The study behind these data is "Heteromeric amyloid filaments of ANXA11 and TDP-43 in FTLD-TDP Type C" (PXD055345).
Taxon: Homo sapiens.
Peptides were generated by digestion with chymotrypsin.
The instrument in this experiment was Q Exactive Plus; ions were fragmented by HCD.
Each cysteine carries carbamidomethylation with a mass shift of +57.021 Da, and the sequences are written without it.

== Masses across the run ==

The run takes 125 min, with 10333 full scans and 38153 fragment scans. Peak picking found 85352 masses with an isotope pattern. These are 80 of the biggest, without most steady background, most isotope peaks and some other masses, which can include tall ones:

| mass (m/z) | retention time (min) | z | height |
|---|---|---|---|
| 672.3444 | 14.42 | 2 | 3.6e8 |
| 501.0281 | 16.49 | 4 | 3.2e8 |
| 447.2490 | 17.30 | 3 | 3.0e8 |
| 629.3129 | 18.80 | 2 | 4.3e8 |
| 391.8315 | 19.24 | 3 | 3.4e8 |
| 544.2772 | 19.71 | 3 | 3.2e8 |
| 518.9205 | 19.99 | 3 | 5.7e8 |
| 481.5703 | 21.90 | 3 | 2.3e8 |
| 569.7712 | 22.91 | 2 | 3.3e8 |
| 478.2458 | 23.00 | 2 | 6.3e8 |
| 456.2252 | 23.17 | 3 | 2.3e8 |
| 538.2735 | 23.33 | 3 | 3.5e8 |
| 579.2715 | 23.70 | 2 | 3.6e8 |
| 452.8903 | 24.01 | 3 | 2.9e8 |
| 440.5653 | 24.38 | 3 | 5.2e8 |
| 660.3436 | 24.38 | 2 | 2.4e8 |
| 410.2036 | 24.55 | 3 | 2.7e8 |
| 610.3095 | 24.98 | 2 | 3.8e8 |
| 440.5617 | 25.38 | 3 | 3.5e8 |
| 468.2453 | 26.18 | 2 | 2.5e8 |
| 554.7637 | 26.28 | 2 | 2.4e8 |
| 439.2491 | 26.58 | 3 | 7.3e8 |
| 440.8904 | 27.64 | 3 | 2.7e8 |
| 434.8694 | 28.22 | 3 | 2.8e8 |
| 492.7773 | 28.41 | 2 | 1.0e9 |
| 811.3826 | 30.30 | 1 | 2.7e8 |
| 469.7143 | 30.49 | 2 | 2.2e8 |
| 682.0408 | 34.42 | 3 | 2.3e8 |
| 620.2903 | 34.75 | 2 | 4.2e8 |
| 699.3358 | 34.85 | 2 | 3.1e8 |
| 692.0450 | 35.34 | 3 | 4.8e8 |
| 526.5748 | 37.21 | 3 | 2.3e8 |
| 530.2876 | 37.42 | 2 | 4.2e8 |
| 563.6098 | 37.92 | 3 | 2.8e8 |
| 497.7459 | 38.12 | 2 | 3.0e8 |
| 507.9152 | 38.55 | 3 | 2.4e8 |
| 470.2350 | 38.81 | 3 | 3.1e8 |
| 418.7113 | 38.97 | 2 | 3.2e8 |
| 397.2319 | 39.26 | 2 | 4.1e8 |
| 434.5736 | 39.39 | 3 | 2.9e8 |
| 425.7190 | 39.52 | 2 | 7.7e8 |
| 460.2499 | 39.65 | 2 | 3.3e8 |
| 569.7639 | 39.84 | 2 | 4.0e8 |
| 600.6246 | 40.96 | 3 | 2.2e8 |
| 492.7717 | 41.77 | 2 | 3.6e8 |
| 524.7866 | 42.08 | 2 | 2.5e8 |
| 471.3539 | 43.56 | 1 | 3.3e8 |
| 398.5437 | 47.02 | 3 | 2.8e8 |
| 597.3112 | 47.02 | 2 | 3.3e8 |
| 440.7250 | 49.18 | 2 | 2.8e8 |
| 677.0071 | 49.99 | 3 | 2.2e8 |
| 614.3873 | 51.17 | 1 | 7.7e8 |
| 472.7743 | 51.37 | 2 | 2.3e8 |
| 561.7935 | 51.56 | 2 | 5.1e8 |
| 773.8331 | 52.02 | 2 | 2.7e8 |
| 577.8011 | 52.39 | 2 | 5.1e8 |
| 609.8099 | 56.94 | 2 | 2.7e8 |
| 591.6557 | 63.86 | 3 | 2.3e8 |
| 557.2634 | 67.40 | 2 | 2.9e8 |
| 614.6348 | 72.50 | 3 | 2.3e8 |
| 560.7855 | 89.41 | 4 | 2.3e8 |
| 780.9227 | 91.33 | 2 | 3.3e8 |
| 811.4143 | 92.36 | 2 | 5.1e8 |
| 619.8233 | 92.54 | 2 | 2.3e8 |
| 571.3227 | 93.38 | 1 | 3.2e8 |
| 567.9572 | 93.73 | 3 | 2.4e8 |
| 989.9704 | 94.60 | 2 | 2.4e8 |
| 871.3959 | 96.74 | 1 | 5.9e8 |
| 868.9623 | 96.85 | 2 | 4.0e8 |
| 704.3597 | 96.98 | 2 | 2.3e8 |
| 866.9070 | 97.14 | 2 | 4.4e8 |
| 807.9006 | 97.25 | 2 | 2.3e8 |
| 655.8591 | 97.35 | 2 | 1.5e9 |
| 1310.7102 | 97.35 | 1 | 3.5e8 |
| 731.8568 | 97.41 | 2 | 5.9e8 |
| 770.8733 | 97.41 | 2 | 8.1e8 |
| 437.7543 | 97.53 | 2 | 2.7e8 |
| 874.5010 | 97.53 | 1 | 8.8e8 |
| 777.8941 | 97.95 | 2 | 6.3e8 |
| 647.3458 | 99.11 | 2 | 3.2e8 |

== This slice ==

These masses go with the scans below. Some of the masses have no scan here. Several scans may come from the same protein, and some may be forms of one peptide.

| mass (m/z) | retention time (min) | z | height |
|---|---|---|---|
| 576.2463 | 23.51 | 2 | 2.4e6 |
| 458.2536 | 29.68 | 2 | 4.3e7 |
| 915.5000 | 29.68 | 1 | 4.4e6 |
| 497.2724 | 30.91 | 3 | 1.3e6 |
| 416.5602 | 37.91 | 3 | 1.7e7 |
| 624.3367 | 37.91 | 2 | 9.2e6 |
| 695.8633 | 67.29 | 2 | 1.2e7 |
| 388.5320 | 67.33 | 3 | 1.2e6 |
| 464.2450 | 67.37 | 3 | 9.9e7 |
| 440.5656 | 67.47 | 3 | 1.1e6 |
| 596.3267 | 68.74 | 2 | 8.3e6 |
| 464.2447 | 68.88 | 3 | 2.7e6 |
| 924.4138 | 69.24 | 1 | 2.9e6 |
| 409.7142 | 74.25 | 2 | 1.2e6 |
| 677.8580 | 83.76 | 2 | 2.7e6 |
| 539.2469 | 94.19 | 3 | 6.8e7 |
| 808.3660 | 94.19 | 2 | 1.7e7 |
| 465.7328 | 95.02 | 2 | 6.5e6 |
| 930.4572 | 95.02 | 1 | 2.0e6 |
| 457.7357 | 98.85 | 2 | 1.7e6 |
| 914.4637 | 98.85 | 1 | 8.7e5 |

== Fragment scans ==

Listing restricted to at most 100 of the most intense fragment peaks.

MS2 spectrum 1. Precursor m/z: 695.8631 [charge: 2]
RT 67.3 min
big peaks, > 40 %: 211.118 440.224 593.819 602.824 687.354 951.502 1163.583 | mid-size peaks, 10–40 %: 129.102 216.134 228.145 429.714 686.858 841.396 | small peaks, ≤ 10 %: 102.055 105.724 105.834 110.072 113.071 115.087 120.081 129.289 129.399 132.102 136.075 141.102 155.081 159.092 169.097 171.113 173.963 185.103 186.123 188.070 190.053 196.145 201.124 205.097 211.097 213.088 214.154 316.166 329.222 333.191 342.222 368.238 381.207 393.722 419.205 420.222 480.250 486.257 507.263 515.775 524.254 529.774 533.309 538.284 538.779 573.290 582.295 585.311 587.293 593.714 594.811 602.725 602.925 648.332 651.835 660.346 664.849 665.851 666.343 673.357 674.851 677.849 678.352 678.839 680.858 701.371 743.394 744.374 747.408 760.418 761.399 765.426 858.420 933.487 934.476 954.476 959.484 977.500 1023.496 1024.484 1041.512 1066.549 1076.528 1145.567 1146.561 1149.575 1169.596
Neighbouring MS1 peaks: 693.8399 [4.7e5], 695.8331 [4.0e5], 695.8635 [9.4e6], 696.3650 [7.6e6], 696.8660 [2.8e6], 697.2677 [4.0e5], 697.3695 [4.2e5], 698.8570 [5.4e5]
Fragment ions:
593.819	b10++
440.224	b4
211.118	b2-NH3
951.502	y7
1163.583	y9
687.354	p-NH3++
228.145	b2
429.714	b7++
686.858	p-H2O++
216.134	int(SK)
841.396	b7-NH3
1041.512	b9-NH3
858.420	b7
533.309	y4
582.295	y9++
333.191	y2
954.476	b8-NH3
529.774	b9++
159.092	imm W
486.257	b8++
420.222	y3
205.097	y1
1146.561	y9-NH3
120.081	imm F
1169.596	b10-NH3
1145.567	y9-H2O
934.476	y7-NH3
660.346	y10++
743.394	b6
585.311	b10-NH3++
651.835	y10-NH3++
573.290	y9-H2O++
213.088	int(PD)
587.293	b5
316.166	y2-NH3
648.332	y5
419.205	int(DFR)
201.124	int(IS)
933.487	y7-H2O
Proposed peptide: ARPDFRDISKW (99%)
Source protein: PRA1 family protein 3 (ARL6IP5, O75915)

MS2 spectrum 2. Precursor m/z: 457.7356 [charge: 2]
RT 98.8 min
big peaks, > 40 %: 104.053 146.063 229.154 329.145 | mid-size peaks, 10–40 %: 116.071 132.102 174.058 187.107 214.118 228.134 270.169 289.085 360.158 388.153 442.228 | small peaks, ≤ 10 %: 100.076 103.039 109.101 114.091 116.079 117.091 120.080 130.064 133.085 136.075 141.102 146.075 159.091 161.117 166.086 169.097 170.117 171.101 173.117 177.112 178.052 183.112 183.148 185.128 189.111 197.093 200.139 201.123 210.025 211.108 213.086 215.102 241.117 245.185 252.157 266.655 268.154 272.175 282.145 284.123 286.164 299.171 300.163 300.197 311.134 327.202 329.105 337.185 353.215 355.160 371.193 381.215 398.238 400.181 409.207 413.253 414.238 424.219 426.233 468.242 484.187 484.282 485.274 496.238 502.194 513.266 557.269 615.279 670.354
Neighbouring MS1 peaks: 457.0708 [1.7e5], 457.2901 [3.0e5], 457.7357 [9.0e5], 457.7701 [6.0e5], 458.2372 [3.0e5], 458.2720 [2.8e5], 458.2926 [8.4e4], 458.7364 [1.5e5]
Fragment ions:
229.154	y2
146.063	a1
329.145	int(DVN)
104.053	imm M
174.058	b1
388.153	b3
442.228	int(DVNI)
132.102	y1
289.085	b2
187.107	int(DV-CO)
228.134	int(NI)
360.158	a3
214.118	int(VN)
215.102	int(DV)
502.194	b4
200.139	int(NI-CO)
299.171	int(NIA)
327.202	int(VNI)
615.279	b5
169.097	int(AP)
185.128	int(IA)
141.102	int(AP-CO)
398.238	int(VNIA)
114.091	y1-H2O
484.187	b4-H2O
Proposed peptide: (+42.01)-MDVNIAPL (99%)
Source protein: PRA1 family protein 3 (ARL6IP5, O75915)

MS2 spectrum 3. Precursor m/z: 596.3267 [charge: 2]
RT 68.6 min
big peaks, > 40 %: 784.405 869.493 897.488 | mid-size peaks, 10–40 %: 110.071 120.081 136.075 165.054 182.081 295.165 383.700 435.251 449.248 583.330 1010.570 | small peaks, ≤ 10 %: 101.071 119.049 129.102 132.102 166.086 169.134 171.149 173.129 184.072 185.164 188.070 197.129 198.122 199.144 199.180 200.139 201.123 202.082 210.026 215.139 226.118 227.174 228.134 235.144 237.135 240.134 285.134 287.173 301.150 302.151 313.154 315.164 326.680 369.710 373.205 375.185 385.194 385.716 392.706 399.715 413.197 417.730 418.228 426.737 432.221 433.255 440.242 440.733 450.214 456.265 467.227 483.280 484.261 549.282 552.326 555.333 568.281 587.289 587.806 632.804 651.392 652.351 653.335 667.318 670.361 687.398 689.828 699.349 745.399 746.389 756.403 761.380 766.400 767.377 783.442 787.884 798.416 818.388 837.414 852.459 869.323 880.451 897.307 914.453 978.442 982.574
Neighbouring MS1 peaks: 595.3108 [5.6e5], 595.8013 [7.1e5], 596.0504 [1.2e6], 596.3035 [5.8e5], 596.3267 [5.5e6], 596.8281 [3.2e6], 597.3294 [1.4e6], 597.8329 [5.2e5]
Fragment ions:
897.488	b8
784.405	b7
869.493	a8
182.081	y1
136.075	imm Y
449.248	b8++
295.165	y2
583.330	b5
1010.570	b9
383.700	b7-H2O++
202.082	int(SN)
982.574	a9
392.706	b7++
315.164	int(SNL)
670.361	b6
199.180	int(LL-CO)
440.733	b8-NH3++
767.377	b7-NH3
652.351	b6-H2O
484.261	b4
555.333	a5
385.194	b3
171.149	int(VV-CO)
440.242	b8-H2O++
766.400	b7-H2O
228.134	int(NL)
199.144	int(VV)
456.265	a4
200.139	int(NL-CO)
301.150	int(VSN)
653.335	b6-NH3
326.680	b6-H2O++
184.072	int(SN-H2O)
227.174	int(LL)
Proposed peptide: NNRVVSNLLY (99%)
Source protein: PRA1 family protein 3 (ARL6IP5, O75915)

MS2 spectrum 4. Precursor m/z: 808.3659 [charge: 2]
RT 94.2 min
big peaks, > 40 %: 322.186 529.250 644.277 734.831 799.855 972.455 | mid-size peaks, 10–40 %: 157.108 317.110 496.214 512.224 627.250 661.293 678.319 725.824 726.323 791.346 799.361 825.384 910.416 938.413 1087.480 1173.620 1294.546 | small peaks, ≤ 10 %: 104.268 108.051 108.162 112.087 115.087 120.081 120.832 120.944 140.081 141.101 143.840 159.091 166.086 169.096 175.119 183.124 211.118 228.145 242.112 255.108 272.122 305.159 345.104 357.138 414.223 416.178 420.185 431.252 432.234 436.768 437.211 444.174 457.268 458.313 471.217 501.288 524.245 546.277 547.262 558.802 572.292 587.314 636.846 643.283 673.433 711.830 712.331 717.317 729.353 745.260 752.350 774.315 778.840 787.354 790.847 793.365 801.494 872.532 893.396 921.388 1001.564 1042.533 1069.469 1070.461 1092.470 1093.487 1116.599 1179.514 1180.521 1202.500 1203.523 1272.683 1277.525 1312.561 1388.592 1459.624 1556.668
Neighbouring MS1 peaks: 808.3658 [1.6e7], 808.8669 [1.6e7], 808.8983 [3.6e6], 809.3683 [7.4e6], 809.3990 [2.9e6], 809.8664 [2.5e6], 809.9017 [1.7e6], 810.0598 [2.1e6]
Fragment ions:
644.277	b5
529.250	b4
972.455	y8
799.855	p-NH3++
322.186	y2
1087.480	y9
938.413	b7
726.323	b12++ M+1
1294.546	b11
661.293	y6-NH3
678.319	y6
627.250	b5-NH3
725.824	b12++
825.384	y7
791.346	b6
910.416	a7
799.361	p-H2O++
512.224	b4-NH3
120.081	imm F
305.159	y2-NH3
1459.624	y12
211.118	b2-NH3
112.087	imm R-NH3
357.138	int(PGSD)
921.388	b7-NH3
414.223	b3
1388.592	y11
1202.500	y10
228.145	b2
1277.525	b11-NH3
159.091	imm W
1070.461	y9-NH3
717.317	b12-NH3++
1069.469	y9-H2O
774.315	b6-NH3
420.185	y3-NH3
166.086	y1
1180.521	b10 M+1
437.211	y3
1179.514	b10
242.112	int(PGS)
524.245	y4
Proposed peptide: RAWDDFFPGSDRF (99%)
Source protein: PRA1 family protein 3 (ARL6IP5, O75915)

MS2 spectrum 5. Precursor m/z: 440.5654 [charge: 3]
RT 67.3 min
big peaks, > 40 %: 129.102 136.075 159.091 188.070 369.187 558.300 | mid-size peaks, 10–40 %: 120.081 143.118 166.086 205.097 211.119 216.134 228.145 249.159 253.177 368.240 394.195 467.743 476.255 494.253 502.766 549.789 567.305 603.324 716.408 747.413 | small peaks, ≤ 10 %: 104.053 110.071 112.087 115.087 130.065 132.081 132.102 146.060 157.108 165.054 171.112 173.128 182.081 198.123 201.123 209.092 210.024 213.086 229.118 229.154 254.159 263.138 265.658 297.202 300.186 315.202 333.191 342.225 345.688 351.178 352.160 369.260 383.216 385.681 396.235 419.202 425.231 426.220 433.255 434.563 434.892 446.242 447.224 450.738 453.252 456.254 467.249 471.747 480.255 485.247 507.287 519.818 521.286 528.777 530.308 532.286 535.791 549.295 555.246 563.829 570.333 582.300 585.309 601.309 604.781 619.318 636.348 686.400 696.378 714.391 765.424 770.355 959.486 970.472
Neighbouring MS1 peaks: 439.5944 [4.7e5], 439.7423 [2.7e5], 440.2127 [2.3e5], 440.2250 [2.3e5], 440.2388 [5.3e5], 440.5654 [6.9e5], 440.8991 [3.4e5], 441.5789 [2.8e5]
Relative to scan 1, the neutral mass is about 71.04 Da lighter. Shared peaks include scan 1's y1, y2 and y9++. Moved by the same mass, divided by the ion's charge: that scan's b4 to 369.187 (b3 here), b7++ to 394.195 (b6++ here), b8++ to 450.738 (b7++ here), b9++ to 494.253 (b8++ here), b10++ to 558.300 (b9++ here).
Fragment ions:
159.091	imm W
558.300	b9++
369.187	b3
205.097	y1
476.255	y7++
120.081	imm F
394.195	b6++
494.253	b8++
549.789	b9-NH3++
467.743	y7-NH3++
434.892	p-NH3+++
254.159	b2
549.295	b9-H2O++
485.247	b8-H2O++
352.160	b3-NH3
351.178	b3-H2O
770.355	b6-NH3
582.300	y9++
467.249	y7-H2O++
112.087	imm R-NH3
450.738	b7++
419.202	int(DFR)
385.681	b6-NH3++
333.191	y2
434.563	p-H2O+++
970.472	b8-NH3
532.286	int(FRDI)
Proposed peptide: RPDFRDISKW (99%)
Source protein: PRA1 family protein 3 (ARL6IP5, O75915)

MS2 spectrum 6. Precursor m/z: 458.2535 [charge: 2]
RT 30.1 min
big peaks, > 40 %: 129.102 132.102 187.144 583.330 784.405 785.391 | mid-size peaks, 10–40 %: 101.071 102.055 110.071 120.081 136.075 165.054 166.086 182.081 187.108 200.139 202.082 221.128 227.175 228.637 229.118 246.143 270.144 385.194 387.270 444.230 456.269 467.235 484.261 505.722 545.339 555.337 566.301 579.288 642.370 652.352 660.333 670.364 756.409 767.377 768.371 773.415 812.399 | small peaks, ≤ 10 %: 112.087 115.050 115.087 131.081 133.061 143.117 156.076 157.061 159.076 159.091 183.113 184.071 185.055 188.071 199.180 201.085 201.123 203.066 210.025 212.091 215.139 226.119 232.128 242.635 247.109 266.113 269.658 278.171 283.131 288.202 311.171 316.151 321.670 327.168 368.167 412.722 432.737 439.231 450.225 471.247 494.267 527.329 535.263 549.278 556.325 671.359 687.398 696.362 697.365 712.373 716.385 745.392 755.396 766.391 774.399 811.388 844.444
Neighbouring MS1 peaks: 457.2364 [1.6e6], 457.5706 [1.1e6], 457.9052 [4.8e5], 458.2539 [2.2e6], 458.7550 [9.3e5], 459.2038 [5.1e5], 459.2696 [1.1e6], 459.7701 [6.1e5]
Against scan 3, the neutral mass is about 276.15 Da lighter. Shared peaks include that scan's b3, b4, b5, b6 and b7.
Fragment ions:
784.405	b7
583.330	b5
132.102	y1
484.261	b4
670.364	b6
385.194	b3
555.337	a5
652.352	b6-H2O
229.118	y2-NH3
767.377	b7-NH3
467.235	b4-NH3
642.370	a6
756.409	a7
246.143	y2
566.301	b5-NH3
456.269	a4
316.151	y3-NH3
242.635	b4++
112.087	imm R-NH3
327.168	b6-NH3++
368.167	b3-NH3
766.391	b7-H2O
Proposed peptide: NNRVVSNL (95%)
Source protein: PRA1 family protein 3 (ARL6IP5, O75915)

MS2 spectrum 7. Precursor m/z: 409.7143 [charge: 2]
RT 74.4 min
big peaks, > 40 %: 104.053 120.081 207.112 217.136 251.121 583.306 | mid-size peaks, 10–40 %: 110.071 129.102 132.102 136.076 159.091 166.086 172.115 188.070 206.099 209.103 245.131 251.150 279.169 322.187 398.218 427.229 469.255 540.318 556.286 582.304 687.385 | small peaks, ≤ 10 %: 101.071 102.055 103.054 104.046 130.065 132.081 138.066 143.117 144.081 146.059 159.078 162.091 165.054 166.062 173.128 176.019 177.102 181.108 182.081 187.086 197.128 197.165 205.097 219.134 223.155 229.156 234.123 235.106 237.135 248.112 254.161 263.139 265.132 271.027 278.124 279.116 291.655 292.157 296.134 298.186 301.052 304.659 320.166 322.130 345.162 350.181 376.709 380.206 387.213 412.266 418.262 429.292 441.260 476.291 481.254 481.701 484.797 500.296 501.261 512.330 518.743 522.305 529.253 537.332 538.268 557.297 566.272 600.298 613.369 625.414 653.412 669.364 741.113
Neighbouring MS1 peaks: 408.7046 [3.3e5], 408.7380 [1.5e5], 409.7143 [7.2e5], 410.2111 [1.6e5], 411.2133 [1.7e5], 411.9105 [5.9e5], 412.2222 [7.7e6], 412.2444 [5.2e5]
Fragment ions:
104.053	imm M
120.081	imm F
251.121	a2
398.218	int(FIH)
110.071	imm H
427.229	y4
540.318	y5
132.102	y1
469.255	int(FIHA)
322.187	int(IHA)
687.385	y6
219.134	y2
296.134	int(HAS)
279.116	b2
265.132	b4++
529.253	b4
669.364	y6-H2O
600.298	b5
278.124	int(HAS-H2O)
501.261	a4
522.305	y5-H2O
Proposed peptide: MFIHASL (99%)
Source protein: PRA1 family protein 3 (ARL6IP5, O75915)

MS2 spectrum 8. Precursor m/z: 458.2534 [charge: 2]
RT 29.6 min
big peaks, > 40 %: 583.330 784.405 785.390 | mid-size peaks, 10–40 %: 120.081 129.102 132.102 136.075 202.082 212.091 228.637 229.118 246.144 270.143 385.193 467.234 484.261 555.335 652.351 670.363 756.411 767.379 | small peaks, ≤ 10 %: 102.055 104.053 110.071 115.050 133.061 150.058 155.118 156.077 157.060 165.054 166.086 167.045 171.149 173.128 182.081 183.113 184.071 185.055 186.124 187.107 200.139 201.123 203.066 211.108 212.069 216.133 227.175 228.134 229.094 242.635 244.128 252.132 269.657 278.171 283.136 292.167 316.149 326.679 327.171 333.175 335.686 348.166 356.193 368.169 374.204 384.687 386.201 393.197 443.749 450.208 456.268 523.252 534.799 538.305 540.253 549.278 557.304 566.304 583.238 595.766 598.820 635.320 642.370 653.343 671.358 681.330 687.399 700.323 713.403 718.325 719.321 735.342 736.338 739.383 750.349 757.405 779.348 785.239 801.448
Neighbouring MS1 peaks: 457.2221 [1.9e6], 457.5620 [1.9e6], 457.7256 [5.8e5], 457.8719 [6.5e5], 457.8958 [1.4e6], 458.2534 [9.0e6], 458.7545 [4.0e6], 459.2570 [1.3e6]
Same precursor as scan 6. Recurring here: that scan's b3, b4, b4++, b5, b6, b7, y1 and y2.
Fragment ions:
583.330	b5
784.405	b7
484.261	b4
670.363	b6
132.102	y1
202.082	int(SN)
555.335	a5
385.193	b3
652.351	b6-H2O
229.118	y2-NH3
246.144	y2
767.379	b7-NH3
467.234	b4-NH3
756.411	a7
566.304	b5-NH3
456.268	a4
642.370	a6
187.107	int(VS)
316.149	y3-NH3
653.343	b6-NH3
242.635	b4++
184.071	int(SN-H2O)
368.169	b3-NH3
801.448	y7
228.134	y2-H2O
333.175	y3
292.167	b5++
212.069	b2-NH3
335.686	b6++
229.094	b2
326.679	b6-H2O++
327.171	b6-NH3++
Proposed peptide: NNRVVSNL (99%)
Source protein: PRA1 family protein 3 (ARL6IP5, O75915)

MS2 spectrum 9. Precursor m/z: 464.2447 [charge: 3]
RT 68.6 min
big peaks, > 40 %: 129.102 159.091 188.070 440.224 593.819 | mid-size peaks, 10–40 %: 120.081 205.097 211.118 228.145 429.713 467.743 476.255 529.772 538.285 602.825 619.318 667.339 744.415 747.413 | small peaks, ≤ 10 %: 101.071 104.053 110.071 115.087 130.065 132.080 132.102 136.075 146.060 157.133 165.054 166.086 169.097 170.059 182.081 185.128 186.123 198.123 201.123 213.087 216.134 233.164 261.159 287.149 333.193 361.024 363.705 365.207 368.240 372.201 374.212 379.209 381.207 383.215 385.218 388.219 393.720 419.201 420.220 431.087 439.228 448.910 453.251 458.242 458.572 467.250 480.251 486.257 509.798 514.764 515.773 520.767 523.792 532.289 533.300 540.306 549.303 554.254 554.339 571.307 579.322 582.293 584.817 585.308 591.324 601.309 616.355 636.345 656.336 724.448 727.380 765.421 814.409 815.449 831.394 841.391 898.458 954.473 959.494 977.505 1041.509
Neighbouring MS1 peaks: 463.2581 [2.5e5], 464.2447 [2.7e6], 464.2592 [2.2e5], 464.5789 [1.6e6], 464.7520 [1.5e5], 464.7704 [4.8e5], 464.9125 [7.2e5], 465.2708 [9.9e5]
The same neutral mass as scan 1, in a different charge state. Recurring here: that scan's b7++, b8++, b9++, b10++, y1, y2, y3 and y9++.
Fragment ions:
440.224	b4
593.819	b10++
159.091	imm W
205.097	y1
476.255	y7++
211.118	b2-NH3
429.713	b7++
120.081	imm F
228.145	b2
529.772	b9++
467.743	y7-NH3++
216.134	int(SK)
458.572	p-NH3+++
467.250	y7-H2O++
520.767	b9-H2O++
201.123	int(IS)
458.242	p-H2O+++
841.391	b7-NH3
486.257	b8++
419.201	int(DFR)
585.308	b10-NH3++
584.817	b10-H2O++
532.289	int(FRDI)
372.201	b6++
333.193	y2
393.720	y6-H2O++
582.293	y9++
1041.509	b9-NH3
213.087	int(PD)
954.473	b8-NH3
420.220	y3
198.123	int(SK-H2O)
385.218	int(RDI)
Proposed peptide: ARPDFRDISKW (99%)
Source protein: PRA1 family protein 3 (ARL6IP5, O75915)

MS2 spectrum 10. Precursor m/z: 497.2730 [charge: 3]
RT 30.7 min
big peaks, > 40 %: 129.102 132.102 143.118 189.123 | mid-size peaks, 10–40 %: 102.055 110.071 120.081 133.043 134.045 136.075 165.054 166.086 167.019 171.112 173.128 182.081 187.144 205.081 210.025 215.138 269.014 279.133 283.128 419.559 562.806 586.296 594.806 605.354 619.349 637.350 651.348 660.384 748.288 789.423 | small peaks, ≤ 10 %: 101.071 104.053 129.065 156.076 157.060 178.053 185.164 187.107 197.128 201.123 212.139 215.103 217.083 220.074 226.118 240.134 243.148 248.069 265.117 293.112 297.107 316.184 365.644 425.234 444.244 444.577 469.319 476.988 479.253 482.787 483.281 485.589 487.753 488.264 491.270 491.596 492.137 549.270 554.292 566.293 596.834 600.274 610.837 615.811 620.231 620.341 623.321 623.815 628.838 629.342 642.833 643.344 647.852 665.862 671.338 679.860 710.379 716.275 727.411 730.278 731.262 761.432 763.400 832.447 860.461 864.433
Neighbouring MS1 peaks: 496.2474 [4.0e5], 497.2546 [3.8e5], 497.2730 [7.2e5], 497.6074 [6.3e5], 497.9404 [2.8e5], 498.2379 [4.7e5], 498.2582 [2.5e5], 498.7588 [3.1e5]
Fragment ions:
132.102	y1
189.123	y2
102.055	imm E
594.806	b10++
171.112	y2-H2O
651.348	b11++
586.296	b10-NH3++
226.118	b2-NH3
679.860	b12++
488.264	y5
243.148	b2
763.400	y7
491.596	p-NH3+++
727.411	b6
491.270	p-H2O+++
566.293	b9++
671.338	b12-NH3++
104.053	imm M
710.379	b6-NH3
642.833	b11-NH3++
Proposed peptide: KNKLENKM(+15.99)EGIGL (99%)
Source protein: PRA1 family protein 3 (ARL6IP5, O75915)

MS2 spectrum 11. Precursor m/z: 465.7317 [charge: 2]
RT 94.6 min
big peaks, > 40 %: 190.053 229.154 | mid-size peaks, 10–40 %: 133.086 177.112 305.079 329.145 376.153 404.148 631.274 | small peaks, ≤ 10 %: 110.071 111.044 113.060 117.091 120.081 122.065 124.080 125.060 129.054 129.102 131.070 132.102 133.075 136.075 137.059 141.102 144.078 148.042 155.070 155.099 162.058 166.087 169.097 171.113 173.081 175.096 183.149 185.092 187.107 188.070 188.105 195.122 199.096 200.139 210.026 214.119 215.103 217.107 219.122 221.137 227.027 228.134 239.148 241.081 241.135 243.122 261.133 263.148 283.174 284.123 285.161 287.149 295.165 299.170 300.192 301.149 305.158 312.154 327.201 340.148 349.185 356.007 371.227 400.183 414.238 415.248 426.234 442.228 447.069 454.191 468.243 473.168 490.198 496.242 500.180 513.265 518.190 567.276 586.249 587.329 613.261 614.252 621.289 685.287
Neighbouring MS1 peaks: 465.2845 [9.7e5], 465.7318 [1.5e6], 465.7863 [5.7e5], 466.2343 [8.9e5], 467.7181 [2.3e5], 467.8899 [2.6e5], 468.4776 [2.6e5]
Relative to scan 2, this peptide measures about 15.99 Da heavier. Recurring here: that scan's y1 and y2. Shifted by that mass: that scan's b1 to 190.053, b2 to 305.079, b3 to 404.148, b4 to 518.190, b5 to 631.274.
Fragment ions:
229.154	y2
190.053	b1
329.145	int(DVN)
305.079	b2
404.148	b3
631.274	b5
376.153	a3
518.190	b4
442.228	int(DVNI)
187.107	int(DV-CO)
567.276	b5-CH4SO
228.134	int(NI)
162.058	a1
215.103	int(DV)
454.191	b4-CH4SO
200.139	int(NI-CO)
327.201	int(VNI)
300.192	y3
299.170	int(NIA)
214.119	int(VN)
169.097	int(AP)
500.180	b4-H2O
132.102	y1
613.261	b5-H2O
241.081	b2-CH4SO
141.102	int(AP-CO)
340.148	b3-CH4SO
614.252	b5-NH3
685.287	b6-NH3
490.198	a4
Proposed peptide: (+42.01)-M(+15.99)DVNIAPL (99%)
Source protein: PRA1 family protein 3 (ARL6IP5, O75915)

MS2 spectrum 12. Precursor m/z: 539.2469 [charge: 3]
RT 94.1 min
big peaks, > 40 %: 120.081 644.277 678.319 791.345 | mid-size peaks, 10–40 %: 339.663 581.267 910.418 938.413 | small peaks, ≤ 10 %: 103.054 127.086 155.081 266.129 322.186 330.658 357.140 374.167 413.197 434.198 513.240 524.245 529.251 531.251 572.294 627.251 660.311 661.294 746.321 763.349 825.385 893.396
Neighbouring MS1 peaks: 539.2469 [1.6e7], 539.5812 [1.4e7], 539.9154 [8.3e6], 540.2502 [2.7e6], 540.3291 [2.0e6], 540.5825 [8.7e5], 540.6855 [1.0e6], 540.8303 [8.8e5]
Same neutral mass as scan 4, in a different charge state and at about the same time. Shared peaks include that scan's b4, b5, b6, b7, y2, y4, y6 and y7.
Fragment ions:
120.081	imm F
678.319	y6
644.277	b5
791.345	b6
339.663	y6++
581.267	y5
910.418	a7
938.413	b7
322.186	y2
529.251	b4
524.245	y4
661.294	y6-NH3
763.349	a6
513.240	int(PGSDR)
155.081	int(PG)
627.251	b5-NH3
825.385	y7
330.658	y6-H2O++
660.311	y6-H2O
413.197	y7++
357.140	int(PGSD)
127.086	int(PG-CO)
Proposed peptide: RAWDDFFPGSDRF (99%)
Source protein: PRA1 family protein 3 (ARL6IP5, O75915)

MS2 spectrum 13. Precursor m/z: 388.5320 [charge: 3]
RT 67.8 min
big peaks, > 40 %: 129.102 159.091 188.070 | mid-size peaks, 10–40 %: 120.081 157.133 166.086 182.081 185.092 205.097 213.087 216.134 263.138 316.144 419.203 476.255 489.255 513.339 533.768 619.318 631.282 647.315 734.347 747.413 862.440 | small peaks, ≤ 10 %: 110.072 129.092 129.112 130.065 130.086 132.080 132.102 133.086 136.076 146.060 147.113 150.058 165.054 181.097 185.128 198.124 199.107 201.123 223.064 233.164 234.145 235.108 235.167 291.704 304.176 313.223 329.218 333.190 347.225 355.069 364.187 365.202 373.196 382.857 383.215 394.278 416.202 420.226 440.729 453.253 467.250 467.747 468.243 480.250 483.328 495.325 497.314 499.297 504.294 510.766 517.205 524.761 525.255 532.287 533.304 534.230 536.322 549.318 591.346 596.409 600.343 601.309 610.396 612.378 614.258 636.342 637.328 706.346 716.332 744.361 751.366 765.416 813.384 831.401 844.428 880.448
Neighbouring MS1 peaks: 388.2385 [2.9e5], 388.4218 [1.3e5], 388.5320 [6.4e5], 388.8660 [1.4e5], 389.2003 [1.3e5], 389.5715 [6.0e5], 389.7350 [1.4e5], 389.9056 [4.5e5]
Against scan 5, the neutral mass is about 156.10 Da lighter. Recurring here: scan 5's y1, y2 and y7++. Shifted by that mass, divided by the ion's charge: that scan's b3 to 213.087 (b2 here), b6++ to 316.144 (b5++ here), b8++ to 416.202 (b7++ here), b9++ to 480.250 (b8++ here).
Fragment ions:
159.091	imm W
120.081	imm F
533.768	y8++
205.097	y1
476.255	y7++
316.144	b5++
185.092	a2
213.087	b2
419.203	int(DFR)
631.282	b5
525.255	y8-NH3++
333.190	y2
831.401	b7
534.230	int(DFRD)
420.226	y3
416.202	b7++
532.287	int(FRDI)
813.384	b7-H2O
329.218	int(ISK)
480.250	b8++
382.857	p-NH3+++
524.761	y8-H2O++
467.250	y7-H2O++
744.361	b6
533.304	y4
129.112	imm R
614.258	b5-NH3
Proposed peptide: PDFRDISKW (99%)
Source protein: PRA1 family protein 3 (ARL6IP5, O75915)

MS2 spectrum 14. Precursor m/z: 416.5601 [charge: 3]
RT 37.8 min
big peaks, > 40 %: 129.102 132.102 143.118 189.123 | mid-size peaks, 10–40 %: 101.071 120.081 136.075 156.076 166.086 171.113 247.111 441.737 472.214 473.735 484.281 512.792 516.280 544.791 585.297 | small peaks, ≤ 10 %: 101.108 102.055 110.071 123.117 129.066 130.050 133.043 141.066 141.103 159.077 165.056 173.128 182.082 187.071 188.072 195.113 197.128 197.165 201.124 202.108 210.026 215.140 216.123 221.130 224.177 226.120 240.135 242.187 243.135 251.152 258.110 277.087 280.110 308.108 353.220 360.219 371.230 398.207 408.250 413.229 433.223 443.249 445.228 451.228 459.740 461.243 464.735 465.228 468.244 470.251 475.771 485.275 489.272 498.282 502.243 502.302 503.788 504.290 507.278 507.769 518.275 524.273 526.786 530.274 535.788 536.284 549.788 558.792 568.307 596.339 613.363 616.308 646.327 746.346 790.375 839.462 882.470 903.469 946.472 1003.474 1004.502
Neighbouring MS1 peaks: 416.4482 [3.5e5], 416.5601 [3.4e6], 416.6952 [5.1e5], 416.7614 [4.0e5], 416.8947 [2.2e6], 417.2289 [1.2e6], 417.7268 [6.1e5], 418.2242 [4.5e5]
Relative to scan 10, the neutral mass is about 242.14 Da lighter. Shared peaks include that scan's y1 and y2. Shifted by that mass, divided by the ion's charge: that scan's b6 to 485.275 (b4 here), b9++ to 445.228 (b7++ here), b10++ to 473.735 (b8++ here), b11++ to 530.274 (b9++ here), b12++ to 558.792 (b10++ here).
Fragment ions:
132.102	y1
189.123	y2
473.735	b8++
171.113	y2-H2O
371.230	b3
468.244	b4-NH3
242.187	b2
102.055	imm E
613.363	b5
549.788	b10-H2O++
485.275	b4
445.228	b7++
946.472	b8
558.792	b10++
465.228	b8-NH3++
224.177	b2-H2O
353.220	b3-H2O
101.108	a1
882.470	b8-CH4SO
530.274	b9++
464.735	b8-H2O++
596.339	b5-NH3
243.135	b4++
Proposed peptide: KLENKM(+15.99)EGIGL (99%)
Source protein: PRA1 family protein 3 (ARL6IP5, O75915)

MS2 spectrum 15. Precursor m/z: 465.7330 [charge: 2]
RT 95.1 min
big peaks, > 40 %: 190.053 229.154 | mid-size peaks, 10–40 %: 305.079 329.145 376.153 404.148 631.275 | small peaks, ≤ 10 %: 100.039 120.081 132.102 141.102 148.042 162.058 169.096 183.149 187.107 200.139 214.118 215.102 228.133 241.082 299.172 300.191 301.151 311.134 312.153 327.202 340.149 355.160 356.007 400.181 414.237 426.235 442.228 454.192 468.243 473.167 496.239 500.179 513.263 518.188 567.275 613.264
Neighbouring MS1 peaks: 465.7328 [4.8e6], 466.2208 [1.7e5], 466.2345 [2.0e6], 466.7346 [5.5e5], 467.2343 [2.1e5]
The same precursor as scan 11. The peaks in common include that scan's b1, b2, b3, b4, b5, y1, y2 and y3.
Fragment ions:
229.154	y2
190.053	b1
329.145	int(DVN)
404.148	b3
305.079	b2
631.275	b5
376.153	a3
518.188	b4
442.228	int(DVNI)
567.275	b5-CH4SO
187.107	int(DV-CO)
215.102	int(DV)
162.058	a1
228.133	int(NI)
214.118	int(VN)
200.139	int(NI-CO)
300.191	y3
454.192	b4-CH4SO
299.172	int(NIA)
327.202	int(VNI)
169.096	int(AP)
500.179	b4-H2O
340.149	b3-CH4SO
613.264	b5-H2O
241.082	b2-CH4SO
132.102	y1
141.102	int(AP-CO)
Proposed peptide: (+42.01)-M(+15.99)DVNIAPL (99%)
Source protein: PRA1 family protein 3 (ARL6IP5, O75915)

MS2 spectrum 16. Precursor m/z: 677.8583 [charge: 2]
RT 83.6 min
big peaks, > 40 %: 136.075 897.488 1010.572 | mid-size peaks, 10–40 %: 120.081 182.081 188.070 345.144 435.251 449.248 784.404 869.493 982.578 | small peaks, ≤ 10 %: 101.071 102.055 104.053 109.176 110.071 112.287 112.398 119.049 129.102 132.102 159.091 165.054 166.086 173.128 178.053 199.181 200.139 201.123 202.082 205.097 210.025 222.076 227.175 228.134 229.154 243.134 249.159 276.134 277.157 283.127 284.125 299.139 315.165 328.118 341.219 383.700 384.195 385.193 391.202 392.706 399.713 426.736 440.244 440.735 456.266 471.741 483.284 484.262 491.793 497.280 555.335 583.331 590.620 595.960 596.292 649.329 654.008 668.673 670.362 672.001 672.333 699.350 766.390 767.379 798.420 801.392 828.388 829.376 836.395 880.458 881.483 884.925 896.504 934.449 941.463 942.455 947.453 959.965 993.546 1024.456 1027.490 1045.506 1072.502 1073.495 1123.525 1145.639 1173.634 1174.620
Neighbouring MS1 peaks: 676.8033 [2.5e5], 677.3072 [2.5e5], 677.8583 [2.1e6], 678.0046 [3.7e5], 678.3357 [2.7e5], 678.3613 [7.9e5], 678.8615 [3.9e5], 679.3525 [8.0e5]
Compared with scan 3, the neutral mass is about 163.06 Da heavier. Recurring here: scan 3's b5, b6, b7, b7++, b8, b8++, b9 and y1.
Fragment ions:
136.075	imm Y
1010.572	b9
897.488	b8
345.144	y2
982.578	a9
784.404	b7
182.081	y1
449.248	b8++
869.493	a8
249.159	int(LY-CO)
392.706	b7++
583.331	b5
440.735	b8-NH3++
315.165	int(SNL)
383.700	b7-H2O++
277.157	int(LY)
1173.634	b10
1145.639	a10
202.082	int(SN)
670.362	b6
555.335	a5
385.193	b3
228.134	int(NL)
200.139	int(NL-CO)
484.262	b4
384.195	b7-NH3++
880.458	b8-NH3
993.546	b9-NH3
341.219	int(NLL)
497.280	b9-NH3++
767.379	b7-NH3
440.244	b8-H2O++
227.175	int(LL)
199.181	int(LL-CO)
456.266	a4
766.390	b7-H2O
Proposed peptide: NNRVVSNLLYY (99%)
Source protein: PRA1 family protein 3 (ARL6IP5, O75915)

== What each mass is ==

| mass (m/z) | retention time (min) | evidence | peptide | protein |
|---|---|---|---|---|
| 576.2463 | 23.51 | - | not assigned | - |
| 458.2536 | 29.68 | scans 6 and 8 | NNRVVSNL | ARL6IP5 |
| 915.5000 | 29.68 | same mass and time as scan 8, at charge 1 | NNRVVSNL | ARL6IP5 |
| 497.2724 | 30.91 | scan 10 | KNKLENKM(+15.99)EGIGL | ARL6IP5 |
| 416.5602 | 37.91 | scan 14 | KLENKM(+15.99)EGIGL | ARL6IP5 |
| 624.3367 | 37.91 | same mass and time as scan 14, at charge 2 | KLENKM(+15.99)EGIGL | ARL6IP5 |
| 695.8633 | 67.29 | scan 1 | ARPDFRDISKW | ARL6IP5 |
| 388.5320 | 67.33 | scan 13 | PDFRDISKW | ARL6IP5 |
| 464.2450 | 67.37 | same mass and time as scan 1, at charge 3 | ARPDFRDISKW | ARL6IP5 |
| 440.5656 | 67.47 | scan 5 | RPDFRDISKW | ARL6IP5 |
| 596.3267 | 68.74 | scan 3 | NNRVVSNLLY | ARL6IP5 |
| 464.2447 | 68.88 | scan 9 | ARPDFRDISKW | ARL6IP5 |
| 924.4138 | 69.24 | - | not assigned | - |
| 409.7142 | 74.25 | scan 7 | MFIHASL | ARL6IP5 |
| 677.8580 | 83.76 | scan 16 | NNRVVSNLLYY | ARL6IP5 |
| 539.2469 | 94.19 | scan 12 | RAWDDFFPGSDRF | ARL6IP5 |
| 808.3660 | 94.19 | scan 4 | RAWDDFFPGSDRF | ARL6IP5 |
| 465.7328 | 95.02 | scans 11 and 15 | (+42.01)-M(+15.99)DVNIAPL | ARL6IP5 |
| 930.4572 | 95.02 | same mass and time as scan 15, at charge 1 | (+42.01)-M(+15.99)DVNIAPL | ARL6IP5 |
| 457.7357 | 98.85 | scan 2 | (+42.01)-MDVNIAPL | ARL6IP5 |
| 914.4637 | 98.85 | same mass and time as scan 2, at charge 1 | (+42.01)-MDVNIAPL | ARL6IP5 |

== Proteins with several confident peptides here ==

- Scans 1, 2, 3, 4, 5, 6, 7, 8, 9, 10, 11, 12, 13, 14, 15 and 16: 11 peptides of PRA1 family protein 3 (ARL6IP5, O75915). These scans cover residues 1-43, 133-139 and 145-157 of its 188 residues.